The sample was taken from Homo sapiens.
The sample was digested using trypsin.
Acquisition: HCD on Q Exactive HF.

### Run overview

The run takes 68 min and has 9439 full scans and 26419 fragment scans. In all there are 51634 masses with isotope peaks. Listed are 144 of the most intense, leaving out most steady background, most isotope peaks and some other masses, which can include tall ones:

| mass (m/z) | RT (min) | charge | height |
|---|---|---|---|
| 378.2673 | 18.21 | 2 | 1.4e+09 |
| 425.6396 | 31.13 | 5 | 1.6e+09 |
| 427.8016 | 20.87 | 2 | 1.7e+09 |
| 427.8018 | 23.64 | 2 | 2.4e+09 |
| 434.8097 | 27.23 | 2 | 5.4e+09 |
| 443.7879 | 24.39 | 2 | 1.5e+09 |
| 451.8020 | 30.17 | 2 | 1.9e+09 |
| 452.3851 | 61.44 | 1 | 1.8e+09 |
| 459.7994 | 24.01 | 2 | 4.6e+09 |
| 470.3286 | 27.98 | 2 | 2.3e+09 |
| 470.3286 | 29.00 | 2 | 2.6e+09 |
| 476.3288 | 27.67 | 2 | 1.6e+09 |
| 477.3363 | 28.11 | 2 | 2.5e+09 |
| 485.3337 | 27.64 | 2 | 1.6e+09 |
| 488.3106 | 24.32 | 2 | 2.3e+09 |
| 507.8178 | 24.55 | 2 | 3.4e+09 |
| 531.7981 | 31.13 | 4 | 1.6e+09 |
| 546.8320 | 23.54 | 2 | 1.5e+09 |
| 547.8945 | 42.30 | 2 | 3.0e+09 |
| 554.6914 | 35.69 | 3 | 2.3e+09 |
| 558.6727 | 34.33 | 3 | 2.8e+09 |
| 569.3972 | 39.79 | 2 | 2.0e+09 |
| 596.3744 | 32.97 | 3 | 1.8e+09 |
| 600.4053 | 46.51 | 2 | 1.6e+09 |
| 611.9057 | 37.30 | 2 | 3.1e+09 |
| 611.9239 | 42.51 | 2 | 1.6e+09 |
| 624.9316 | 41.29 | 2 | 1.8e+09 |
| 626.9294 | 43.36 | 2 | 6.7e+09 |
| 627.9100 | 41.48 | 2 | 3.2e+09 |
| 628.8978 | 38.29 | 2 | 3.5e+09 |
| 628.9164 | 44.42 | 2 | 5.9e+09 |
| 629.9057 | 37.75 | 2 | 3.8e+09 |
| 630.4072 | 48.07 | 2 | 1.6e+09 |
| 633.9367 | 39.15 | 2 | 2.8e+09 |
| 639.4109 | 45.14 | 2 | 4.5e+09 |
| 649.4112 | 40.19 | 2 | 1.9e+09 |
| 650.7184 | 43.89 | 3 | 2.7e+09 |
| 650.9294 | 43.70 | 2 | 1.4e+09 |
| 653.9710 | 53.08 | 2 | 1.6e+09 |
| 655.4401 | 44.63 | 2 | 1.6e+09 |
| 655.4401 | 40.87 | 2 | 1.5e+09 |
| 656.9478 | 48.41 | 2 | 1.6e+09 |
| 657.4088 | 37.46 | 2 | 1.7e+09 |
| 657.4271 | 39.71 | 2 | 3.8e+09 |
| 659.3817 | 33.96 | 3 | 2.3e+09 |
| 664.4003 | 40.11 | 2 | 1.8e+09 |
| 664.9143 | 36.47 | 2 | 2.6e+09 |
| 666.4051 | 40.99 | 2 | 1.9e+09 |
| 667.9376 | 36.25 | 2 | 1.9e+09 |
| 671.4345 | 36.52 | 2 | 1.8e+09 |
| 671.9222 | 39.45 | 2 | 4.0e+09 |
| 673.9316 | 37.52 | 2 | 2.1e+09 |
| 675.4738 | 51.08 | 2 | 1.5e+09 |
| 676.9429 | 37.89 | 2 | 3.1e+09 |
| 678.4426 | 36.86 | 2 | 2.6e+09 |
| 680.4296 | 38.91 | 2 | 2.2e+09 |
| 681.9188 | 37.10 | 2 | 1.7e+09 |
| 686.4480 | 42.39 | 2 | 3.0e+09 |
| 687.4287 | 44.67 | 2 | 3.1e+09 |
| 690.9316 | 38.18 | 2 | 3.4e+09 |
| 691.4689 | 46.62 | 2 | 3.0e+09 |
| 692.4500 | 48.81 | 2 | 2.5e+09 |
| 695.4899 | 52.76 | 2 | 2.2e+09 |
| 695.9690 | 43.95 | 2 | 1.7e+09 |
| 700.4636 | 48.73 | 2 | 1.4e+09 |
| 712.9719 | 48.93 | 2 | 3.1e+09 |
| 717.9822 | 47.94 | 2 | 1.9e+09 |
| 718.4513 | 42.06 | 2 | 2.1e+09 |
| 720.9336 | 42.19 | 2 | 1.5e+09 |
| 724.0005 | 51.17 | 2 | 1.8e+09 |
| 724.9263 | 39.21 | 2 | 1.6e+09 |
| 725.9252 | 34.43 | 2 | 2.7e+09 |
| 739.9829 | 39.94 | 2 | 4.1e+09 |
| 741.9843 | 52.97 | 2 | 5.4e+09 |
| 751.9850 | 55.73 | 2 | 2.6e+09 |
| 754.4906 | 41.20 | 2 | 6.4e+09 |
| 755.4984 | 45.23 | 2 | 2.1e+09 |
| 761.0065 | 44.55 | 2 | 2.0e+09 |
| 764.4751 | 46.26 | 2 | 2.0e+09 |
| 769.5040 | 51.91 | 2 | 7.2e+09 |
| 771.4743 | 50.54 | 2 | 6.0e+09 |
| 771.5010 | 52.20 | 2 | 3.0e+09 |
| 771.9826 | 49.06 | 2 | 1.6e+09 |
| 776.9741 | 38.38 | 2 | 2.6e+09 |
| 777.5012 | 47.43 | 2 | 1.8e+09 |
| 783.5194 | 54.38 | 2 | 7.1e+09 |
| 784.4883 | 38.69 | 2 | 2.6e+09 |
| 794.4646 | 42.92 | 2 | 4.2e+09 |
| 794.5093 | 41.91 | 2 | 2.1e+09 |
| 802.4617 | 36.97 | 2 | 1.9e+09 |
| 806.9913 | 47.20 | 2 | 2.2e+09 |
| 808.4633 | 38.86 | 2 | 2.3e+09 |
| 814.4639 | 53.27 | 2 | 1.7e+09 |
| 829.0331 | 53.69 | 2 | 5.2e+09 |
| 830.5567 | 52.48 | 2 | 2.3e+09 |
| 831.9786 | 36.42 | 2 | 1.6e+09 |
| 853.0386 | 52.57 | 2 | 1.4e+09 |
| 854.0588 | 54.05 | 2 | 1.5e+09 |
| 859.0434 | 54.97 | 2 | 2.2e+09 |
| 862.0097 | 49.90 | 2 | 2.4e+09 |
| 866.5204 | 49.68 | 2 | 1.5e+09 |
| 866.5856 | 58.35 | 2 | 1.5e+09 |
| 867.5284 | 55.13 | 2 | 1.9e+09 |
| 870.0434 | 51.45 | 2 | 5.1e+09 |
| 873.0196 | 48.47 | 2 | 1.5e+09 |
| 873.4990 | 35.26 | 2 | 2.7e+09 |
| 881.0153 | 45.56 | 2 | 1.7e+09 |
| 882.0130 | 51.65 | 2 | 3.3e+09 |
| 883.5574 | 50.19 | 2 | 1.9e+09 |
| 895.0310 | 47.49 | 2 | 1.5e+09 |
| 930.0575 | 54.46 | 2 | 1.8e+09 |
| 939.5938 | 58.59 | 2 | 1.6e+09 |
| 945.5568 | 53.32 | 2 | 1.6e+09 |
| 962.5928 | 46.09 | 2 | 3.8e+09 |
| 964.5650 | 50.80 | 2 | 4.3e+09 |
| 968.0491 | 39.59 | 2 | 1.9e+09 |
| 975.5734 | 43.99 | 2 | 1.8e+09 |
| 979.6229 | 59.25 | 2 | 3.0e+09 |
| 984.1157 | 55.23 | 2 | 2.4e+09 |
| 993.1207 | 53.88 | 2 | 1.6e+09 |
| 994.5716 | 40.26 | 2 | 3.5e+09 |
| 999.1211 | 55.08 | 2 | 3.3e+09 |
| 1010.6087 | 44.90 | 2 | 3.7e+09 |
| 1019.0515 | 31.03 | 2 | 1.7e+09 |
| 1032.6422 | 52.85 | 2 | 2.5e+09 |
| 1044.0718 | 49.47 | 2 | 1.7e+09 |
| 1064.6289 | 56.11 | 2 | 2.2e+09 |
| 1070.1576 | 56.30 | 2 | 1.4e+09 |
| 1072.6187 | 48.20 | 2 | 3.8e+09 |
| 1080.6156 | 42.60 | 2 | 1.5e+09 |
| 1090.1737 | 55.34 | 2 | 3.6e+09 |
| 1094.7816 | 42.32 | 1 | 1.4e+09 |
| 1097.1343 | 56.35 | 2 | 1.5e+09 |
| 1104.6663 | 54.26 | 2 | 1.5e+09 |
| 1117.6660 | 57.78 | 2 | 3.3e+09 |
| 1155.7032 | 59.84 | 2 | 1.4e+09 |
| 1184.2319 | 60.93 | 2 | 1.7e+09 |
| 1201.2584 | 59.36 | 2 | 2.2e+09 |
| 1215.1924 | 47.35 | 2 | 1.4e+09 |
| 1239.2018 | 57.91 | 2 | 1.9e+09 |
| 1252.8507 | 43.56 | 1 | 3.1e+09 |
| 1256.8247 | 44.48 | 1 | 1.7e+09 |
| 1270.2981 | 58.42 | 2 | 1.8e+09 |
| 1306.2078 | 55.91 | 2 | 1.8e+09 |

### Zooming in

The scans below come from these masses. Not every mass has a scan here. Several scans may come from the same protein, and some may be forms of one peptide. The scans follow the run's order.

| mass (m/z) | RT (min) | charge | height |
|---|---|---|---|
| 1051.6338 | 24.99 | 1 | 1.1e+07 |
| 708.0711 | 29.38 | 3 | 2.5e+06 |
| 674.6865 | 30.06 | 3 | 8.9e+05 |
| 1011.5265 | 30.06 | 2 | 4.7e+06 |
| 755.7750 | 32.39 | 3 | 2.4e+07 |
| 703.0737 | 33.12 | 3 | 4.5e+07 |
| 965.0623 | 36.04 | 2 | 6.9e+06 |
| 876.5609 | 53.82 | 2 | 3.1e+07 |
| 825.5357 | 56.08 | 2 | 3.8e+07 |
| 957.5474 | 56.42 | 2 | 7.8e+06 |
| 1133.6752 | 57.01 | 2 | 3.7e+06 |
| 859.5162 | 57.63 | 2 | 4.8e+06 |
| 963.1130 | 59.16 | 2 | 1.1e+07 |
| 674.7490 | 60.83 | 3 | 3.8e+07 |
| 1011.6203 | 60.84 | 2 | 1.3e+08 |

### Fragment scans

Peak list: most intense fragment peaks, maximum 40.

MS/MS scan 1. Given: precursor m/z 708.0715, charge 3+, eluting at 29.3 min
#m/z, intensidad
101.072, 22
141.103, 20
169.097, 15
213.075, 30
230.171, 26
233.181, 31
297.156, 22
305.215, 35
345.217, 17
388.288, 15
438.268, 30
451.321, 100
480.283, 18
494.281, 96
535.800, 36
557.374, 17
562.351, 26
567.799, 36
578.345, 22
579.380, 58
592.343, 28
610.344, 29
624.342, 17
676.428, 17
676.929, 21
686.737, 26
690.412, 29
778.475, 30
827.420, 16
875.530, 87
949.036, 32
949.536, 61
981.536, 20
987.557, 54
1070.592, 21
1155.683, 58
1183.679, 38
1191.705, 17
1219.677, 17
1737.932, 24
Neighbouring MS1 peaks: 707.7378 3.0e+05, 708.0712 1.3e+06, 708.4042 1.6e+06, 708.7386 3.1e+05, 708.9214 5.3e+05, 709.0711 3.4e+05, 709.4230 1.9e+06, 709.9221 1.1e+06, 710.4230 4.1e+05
Proposed peptide: [+304.2071]-LRPGGSDM[+15.9949]LPAQQK[+304.2071]
P(correct): 0.90
From: B-cell CLL/lymphoma 9 protein (BCL9, O00512)
What each peak is:
y1 451.321
y2 579.380
y4 778.475
y5 875.530
y5++ 438.268
b7 987.557
b7++ 494.281
b8++ 567.799
b9++ 624.342
y2-NH3 562.351
y3-NH3 690.412
b2-NH3 557.374
b8-CH4SO 1070.592
b9-CH4SO 1183.679
precursor-CH4SO+++ 686.737
internal PA-CO 141.103
internal PA 169.097
internal PAQ 297.156
immonium Q 101.072
tag ion 305.215

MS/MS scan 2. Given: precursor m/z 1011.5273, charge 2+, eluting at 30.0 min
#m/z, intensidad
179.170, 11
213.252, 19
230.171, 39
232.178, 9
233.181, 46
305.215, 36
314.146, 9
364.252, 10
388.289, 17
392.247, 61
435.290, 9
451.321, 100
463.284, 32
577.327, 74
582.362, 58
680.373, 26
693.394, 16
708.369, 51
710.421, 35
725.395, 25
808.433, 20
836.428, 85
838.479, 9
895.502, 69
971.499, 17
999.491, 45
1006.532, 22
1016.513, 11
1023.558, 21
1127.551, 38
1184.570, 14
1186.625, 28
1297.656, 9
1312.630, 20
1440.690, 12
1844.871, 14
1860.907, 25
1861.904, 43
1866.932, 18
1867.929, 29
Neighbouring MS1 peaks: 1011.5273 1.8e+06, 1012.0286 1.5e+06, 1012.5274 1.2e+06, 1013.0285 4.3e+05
Proposed peptide: [+304.2071]-SANMQYQGQQMK[+304.2071]
P(correct): 0.99
From: RNA-binding protein 33 (RBM33, Q96EV2)
What each peak is:
y1 451.321
y2 582.362
y3 710.421
y4 838.479
y5 895.502
y6 1023.558
y7 1186.625
b1 392.247
b2 463.284
b3 577.327
b4 708.369
b5 836.428
b6 999.491
b7 1127.551
b8 1184.570
b9 1312.630
b10 1440.690
y3-NH3 693.394
y6-NH3 1006.532
y8-NH3 1297.656
a1 364.252
a2 435.290
a4 680.373
a5 808.433
a6 971.499
internal QGQ 314.146
tag ion 305.215

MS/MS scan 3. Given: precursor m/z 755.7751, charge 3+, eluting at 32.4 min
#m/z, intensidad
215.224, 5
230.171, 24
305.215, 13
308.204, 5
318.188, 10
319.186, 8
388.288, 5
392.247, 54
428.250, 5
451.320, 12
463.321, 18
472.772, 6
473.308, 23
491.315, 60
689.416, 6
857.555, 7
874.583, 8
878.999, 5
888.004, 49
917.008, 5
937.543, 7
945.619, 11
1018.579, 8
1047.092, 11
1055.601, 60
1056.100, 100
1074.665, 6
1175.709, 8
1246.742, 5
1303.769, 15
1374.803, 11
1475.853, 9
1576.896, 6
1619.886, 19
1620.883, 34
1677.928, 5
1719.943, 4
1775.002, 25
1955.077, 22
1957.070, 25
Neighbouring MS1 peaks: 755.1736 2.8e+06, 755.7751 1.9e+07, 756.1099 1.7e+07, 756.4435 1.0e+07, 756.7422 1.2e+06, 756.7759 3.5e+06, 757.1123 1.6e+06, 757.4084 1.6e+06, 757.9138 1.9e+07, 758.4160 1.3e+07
Proposed peptide: [+304.2071]-SVPTTTAGATEAGPLRK[+304.2071]
P(correct): 0.99
From: Rho GTPase-activating protein 4 (ARHGAP4, P98171)
What each peak is:
y1 451.320
y5 874.583
y6 945.619
y6++ 473.308
y7 1074.665
y8 1175.709
y9 1246.742
y10 1303.769
y11 1374.803
y12 1475.853
y13 1576.896
y15 1775.002
y15++ 888.004
y16++ 937.543
b1 392.247
b2 491.315
b4 689.416
y5-NH3 857.555
y15-H2O++ 878.999
a2 463.321
tag ion 305.215

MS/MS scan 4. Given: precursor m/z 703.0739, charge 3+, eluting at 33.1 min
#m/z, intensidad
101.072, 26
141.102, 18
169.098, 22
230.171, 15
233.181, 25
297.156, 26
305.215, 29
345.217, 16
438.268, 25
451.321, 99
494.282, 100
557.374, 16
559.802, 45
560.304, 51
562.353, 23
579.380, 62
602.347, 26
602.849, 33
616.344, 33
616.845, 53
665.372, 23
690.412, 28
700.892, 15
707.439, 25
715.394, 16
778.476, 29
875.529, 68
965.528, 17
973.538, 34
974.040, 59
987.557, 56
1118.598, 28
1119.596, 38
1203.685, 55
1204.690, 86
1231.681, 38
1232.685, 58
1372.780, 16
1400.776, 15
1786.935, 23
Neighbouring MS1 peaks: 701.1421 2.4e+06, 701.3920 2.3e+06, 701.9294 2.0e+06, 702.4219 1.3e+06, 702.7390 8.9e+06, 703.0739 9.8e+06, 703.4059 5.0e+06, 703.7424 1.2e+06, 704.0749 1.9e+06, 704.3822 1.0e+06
Proposed peptide: [+304.2071]-LRPGGSDMLPAQQK[+304.2071] with an M+1 precursor
P(correct): 0.99
From: B-cell CLL/lymphoma 9 protein (BCL9, O00512)
What each peak is:
y1 451.321
y2 579.380
y3 707.439
y4 778.476
y5 875.529
y5++ 438.268
b7 987.557
b7++ 494.282
b8 1118.598
b8++ 559.802
b9 1231.681
b9++ 616.344
y2-NH3 562.353
y3-NH3 690.412
b2-NH3 557.374
a9 1203.685
internal PA-CO 141.102
internal PA 169.098
internal PAQ 297.156
immonium Q 101.072
tag ion 305.215
b8++ 13C 560.304
b9++ 13C 616.845
b8 13C 1119.596
a9 13C 1204.690
b9 13C 1232.685

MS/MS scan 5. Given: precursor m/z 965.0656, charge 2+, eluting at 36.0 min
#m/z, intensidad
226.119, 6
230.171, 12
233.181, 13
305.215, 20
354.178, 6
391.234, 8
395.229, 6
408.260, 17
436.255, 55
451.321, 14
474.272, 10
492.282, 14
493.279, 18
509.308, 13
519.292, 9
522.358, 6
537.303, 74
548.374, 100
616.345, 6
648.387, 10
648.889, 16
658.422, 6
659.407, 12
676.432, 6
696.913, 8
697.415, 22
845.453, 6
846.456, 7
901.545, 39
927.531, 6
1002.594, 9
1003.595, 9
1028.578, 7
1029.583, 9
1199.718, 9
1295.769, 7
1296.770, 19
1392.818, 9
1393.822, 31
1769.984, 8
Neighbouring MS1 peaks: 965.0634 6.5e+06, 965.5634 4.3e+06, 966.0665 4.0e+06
Proposed peptide: [+304.2071]-MTPPPVTPQQPK[+304.2071]
P(correct): 0.99
From: RNA-binding protein 33 (RBM33, Q96EV2)
What each peak is:
y1 451.321
y2 548.374
y3 676.432
y5 901.545
y6 1002.594
y9 1295.769
y9++ 648.387
y10 1392.818
y10++ 696.913
b1 436.255
b2 537.303
b6 927.531
b7 1028.578
y3-H2O 658.422
y3-NH3 659.407
b2-H2O 519.292
b3-H2O 616.345
a1 408.260
a2 509.308
internal PQ 226.119
internal PQQ 354.178
internal PPPV 391.234
internal PPVT 395.229
internal PPPVT 492.282
tag ion 305.215
y9++ 13C 648.889
y6 13C 1003.595

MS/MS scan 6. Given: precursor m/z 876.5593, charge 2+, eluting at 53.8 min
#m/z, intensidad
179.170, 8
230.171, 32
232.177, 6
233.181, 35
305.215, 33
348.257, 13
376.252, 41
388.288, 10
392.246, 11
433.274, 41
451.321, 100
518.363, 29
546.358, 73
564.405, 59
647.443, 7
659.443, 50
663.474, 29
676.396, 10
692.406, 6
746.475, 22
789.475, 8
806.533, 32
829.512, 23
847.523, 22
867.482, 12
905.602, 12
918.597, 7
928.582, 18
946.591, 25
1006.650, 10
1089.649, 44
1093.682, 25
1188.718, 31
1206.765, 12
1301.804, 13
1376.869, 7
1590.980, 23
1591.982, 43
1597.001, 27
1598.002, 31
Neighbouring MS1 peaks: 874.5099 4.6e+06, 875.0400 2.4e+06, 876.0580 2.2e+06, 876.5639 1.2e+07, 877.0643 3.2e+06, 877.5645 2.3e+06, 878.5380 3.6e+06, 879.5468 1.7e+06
Proposed peptide: [+304.2071]-AGIISTVE[+14.0157]VLK[+304.2071]
P(correct): 0.90
From: Puromycin-sensitive aminopeptidase (NPEPPS, P55786)
What each peak is:
y1 451.321
y2 564.405
y3 663.474
y4 806.533
y5 905.602
y6 1006.650
y7 1093.682
y8 1206.765
y10 1376.869
b1 376.252
b2 433.274
b3 546.358
b4 659.443
b5 746.475
b6 847.523
b7 946.591
b8 1089.649
b9 1188.718
b10 1301.804
b6-H2O 829.512
b7-H2O 928.582
a1 348.257
a3 518.363
a7 918.597
tag ion 305.215

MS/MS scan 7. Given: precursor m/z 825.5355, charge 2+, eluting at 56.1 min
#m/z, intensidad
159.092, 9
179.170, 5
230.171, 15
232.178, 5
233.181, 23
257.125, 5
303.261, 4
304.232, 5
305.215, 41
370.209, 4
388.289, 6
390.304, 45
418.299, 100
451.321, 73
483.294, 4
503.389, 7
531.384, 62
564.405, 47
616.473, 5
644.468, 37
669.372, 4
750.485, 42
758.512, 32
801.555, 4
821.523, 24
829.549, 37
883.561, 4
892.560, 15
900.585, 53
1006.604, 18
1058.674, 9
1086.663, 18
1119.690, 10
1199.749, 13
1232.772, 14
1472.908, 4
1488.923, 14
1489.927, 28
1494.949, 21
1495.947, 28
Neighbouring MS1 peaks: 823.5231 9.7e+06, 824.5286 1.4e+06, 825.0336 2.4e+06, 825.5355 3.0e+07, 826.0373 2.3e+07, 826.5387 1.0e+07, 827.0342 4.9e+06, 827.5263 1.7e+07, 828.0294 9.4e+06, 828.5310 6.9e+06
Proposed peptide: [+304.2071]-ILLNAAWLK[+304.2071]
P(correct): 0.99
From: Puromycin-sensitive aminopeptidase (NPEPPS, P55786)
What each peak is:
y1 451.321
y2 564.405
y3 750.485
y4 821.523
y5 892.560
y6 1006.604
y7 1119.690
y8 1232.772
b1 418.299
b2 531.384
b3 644.468
b4 758.512
b5 829.549
b6 900.585
b7 1086.663
b8 1199.749
b6-NH3 883.561
a1 390.304
a2 503.389
a3 616.473
a5 801.555
a7 1058.674
internal NAA 257.125
internal LNAA 370.209
immonium W 159.092
tag ion 305.215

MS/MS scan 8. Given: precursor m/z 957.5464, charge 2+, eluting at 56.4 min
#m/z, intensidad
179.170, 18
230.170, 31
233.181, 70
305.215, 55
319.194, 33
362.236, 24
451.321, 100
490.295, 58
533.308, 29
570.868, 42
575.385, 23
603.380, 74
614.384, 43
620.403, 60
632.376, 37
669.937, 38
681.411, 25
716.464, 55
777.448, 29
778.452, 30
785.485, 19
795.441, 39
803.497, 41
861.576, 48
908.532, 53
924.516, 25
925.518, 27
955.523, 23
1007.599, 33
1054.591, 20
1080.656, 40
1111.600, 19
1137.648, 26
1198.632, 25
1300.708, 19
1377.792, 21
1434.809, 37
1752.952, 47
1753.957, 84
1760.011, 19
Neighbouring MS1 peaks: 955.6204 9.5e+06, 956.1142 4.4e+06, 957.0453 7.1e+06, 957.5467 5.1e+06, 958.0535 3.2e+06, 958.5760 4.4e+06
Proposed peptide: [+304.2071]-GQLLSWFYYK[+304.2071] with an M+1 precursor
P(correct): 0.99
From: Focadhesin (FOCAD, Q5VW36)
What each peak is:
y1 451.321
y2 614.384
y3 777.448
y4 924.516
b1 362.236
b2 490.295
b3 603.380
b4 716.464
b5 803.497
b5-H2O 785.485
a3 575.385
tag ion 305.215
y3 13C 778.452
y4 13C 925.518

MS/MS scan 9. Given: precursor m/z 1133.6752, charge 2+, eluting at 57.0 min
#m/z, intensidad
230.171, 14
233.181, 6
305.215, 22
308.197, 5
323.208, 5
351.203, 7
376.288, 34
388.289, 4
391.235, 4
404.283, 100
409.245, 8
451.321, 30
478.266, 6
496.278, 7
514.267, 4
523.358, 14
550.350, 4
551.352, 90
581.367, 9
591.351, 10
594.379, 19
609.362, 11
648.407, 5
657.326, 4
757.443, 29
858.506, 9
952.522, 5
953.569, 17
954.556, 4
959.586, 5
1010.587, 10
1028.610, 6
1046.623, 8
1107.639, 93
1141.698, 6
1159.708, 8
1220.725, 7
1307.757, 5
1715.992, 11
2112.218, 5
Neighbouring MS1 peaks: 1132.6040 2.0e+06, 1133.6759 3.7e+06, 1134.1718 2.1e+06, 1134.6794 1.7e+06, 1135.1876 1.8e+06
Proposed peptide: [+304.2071]-VFPPLTSLPGPVYE[+14.0157]K[+304.2071]
P(correct): 0.90
From: Rho GTPase-activating protein 4 (ARHGAP4, P98171)
What each peak is:
y1 451.321
y2 594.379
y3 757.443
y5 953.569
y6 1010.587
y7 1107.639
y8 1220.725
y9 1307.757
y13 1715.992
y13++ 858.506
b1 404.283
b2 551.352
b3 648.407
b6 959.586
b7 1046.623
b8 1159.708
b7-H2O 1028.610
b8-H2O 1141.698
a1 376.288
a2 523.358
internal PPL 308.197
internal PGPV 351.203
internal PPLT 409.245
internal PPLTS 496.278
internal PGPVY 514.267
internal PPLTSL 609.362
internal PGPVYE[+14.0157] 657.326
tag ion 305.215

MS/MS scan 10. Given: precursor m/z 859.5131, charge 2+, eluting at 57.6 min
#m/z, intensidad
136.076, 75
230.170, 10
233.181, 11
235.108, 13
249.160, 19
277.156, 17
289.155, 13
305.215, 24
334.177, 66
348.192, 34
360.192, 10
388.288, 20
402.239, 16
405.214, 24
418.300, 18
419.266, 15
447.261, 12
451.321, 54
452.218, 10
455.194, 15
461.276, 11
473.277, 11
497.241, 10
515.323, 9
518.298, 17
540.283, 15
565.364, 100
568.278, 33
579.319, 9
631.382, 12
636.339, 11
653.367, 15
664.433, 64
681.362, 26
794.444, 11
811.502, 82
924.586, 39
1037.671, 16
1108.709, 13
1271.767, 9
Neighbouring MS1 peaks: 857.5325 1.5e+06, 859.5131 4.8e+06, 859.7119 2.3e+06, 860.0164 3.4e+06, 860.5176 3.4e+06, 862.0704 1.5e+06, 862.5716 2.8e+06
Proposed peptide: IGYIYALLFVNK[+304.2071]
P(correct): 0.98
From: Glutathione S-transferase LANCL1 (LANCL1, O43813)
What each peak is:
y1 451.321
y2 565.364
y3 664.433
y4 811.502
y5 924.586
y6 1037.671
y7 1108.709
y8 1271.767
b3 334.177
b4 447.261
b6 681.362
b7 794.444
a4 419.266
a6 653.367
internal YA 235.108
internal YI-CO 249.160
internal YI 277.156
internal IYA 348.192
internal IYAL 461.276
internal GYIY 497.241
immonium Y 136.076
tag ion 305.215

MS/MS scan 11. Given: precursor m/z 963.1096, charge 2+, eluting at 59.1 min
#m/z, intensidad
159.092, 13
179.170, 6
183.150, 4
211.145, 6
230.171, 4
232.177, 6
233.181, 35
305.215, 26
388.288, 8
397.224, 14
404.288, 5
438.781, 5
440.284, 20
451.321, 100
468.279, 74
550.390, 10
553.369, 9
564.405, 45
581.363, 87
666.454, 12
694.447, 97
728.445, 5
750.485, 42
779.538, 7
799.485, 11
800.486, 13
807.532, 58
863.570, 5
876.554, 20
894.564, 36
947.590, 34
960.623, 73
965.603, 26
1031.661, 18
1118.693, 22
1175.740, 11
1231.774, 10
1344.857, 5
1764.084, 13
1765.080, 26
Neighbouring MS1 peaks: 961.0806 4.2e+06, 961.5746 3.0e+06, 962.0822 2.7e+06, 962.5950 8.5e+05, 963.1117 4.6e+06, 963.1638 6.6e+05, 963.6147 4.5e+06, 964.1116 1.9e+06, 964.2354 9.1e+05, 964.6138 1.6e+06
Proposed peptide: [+304.2071]-YLLISAPLWIK[+304.2071]
P(correct): 0.99
From: Focadhesin (FOCAD, Q5VW36)
What each peak is:
y1 451.321
y2 564.405
y3 750.485
y4 863.570
y5 960.623
y6 1031.661
y7 1118.693
y8 1231.774
y9 1344.857
b1 468.279
b2 581.363
b3 694.447
b4 807.532
b5 894.564
b6 965.603
b8 1175.740
b5-H2O 876.554
b6-H2O 947.590
a1 440.284
a2 553.369
a3 666.454
a4 779.538
internal PL-CO 183.150
internal PL 211.145
internal PLW 397.224
immonium W 159.092
tag ion 305.215

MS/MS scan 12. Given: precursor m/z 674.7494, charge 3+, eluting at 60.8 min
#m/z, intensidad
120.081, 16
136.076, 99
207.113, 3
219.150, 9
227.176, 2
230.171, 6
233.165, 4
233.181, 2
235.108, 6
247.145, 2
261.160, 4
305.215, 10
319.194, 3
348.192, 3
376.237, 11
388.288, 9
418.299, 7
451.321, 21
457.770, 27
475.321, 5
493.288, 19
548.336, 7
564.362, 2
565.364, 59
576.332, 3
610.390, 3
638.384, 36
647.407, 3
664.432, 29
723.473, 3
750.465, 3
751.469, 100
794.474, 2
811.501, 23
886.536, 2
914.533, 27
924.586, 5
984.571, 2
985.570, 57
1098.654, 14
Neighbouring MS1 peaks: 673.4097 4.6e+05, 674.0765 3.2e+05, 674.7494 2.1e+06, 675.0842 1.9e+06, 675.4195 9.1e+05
Compared with scan 10, the neutral mass is about 304.21 Da heavier. Shared peaks include scan 10's y1, y2, y3, y4 and y5. Shifted by that mass: that scan's b3 to 638.384, b4 to 751.469, b6 to 985.570, b7 to 1098.654.
Proposed peptide: [+304.2071]-IGYIYALLFVNK[+304.2071]
P(correct): 0.99
From: Glutathione S-transferase LANCL1 (LANCL1, O43813)
What each peak is:
y1 451.321
y2 565.364
y3 664.432
y4 811.501
y5 924.586
b1 418.299
b2 475.321
b3 638.384
b4 751.469
b5 914.533
b6 985.570
b7 1098.654
y2-NH3 548.336
y3-NH3 647.407
y4-NH3 794.474
a3 610.390
a4 723.473
a5 886.536
internal YA-CO 207.113
internal FV-CO 219.150
internal LL 227.176
internal LF-CO 233.165
internal YA 235.108
internal FV 247.145
internal LF 261.160
internal IYA 348.192
immonium F 120.081
immonium Y 136.076
tag ion 305.215

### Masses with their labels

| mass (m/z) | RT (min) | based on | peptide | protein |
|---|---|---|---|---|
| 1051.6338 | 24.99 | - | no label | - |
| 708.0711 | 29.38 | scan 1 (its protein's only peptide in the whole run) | [+304.2071]-LRPGGSDM[+15.9949]LPAQQK[+304.2071] | BCL9 (rests on one peptide) |
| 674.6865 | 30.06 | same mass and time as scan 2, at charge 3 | [+304.2071]-SANMQYQGQQMK[+304.2071] | RBM33 |
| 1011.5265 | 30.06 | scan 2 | [+304.2071]-SANMQYQGQQMK[+304.2071] | RBM33 |
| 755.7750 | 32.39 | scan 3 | [+304.2071]-SVPTTTAGATEAGPLRK[+304.2071] | ARHGAP4 |
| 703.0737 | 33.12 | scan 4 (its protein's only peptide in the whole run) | [+304.2071]-LRPGGSDMLPAQQK[+304.2071] with an M+1 precursor | BCL9 (rests on one peptide) |
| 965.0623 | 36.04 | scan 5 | [+304.2071]-MTPPPVTPQQPK[+304.2071] | RBM33 |
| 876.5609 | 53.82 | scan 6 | [+304.2071]-AGIISTVE[+14.0157]VLK[+304.2071] | NPEPPS |
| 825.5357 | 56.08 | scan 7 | [+304.2071]-ILLNAAWLK[+304.2071] | NPEPPS |
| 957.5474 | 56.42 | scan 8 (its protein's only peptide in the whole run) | [+304.2071]-GQLLSWFYYK[+304.2071] with an M+1 precursor | FOCAD (rests on one peptide) |
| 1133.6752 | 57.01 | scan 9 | [+304.2071]-VFPPLTSLPGPVYE[+14.0157]K[+304.2071] | ARHGAP4 |
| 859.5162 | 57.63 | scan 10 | IGYIYALLFVNK[+304.2071] | LANCL1 |
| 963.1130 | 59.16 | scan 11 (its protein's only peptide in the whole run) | [+304.2071]-YLLISAPLWIK[+304.2071] | FOCAD (rests on one peptide) |
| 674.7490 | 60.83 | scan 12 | [+304.2071]-IGYIYALLFVNK[+304.2071] | LANCL1 |
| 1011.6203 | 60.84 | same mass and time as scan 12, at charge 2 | [+304.2071]-IGYIYALLFVNK[+304.2071] | LANCL1 |

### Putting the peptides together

- Scans 2 and 5: 2 peptides of RNA-binding protein 33 (RBM33, Q96EV2). These scans cover residues 372-383 and 897-908 of its 1170 residues.
- Scans 3 and 9: 2 peptides of Rho GTPase-activating protein 4 (ARHGAP4, P98171). These scans cover residues 199-215 and 694-708 of its 946 residues.
- Scans 6 and 7: 2 peptides of Puromycin-sensitive aminopeptidase (NPEPPS, P55786). These scans cover residues 628-638 and 891-899 of its 919 residues.
- Scans 8 and 11: 2 peptides of Focadhesin (FOCAD, Q5VW36). These scans cover residues 1018-1027 and 1465-1475 of its 1801 residues.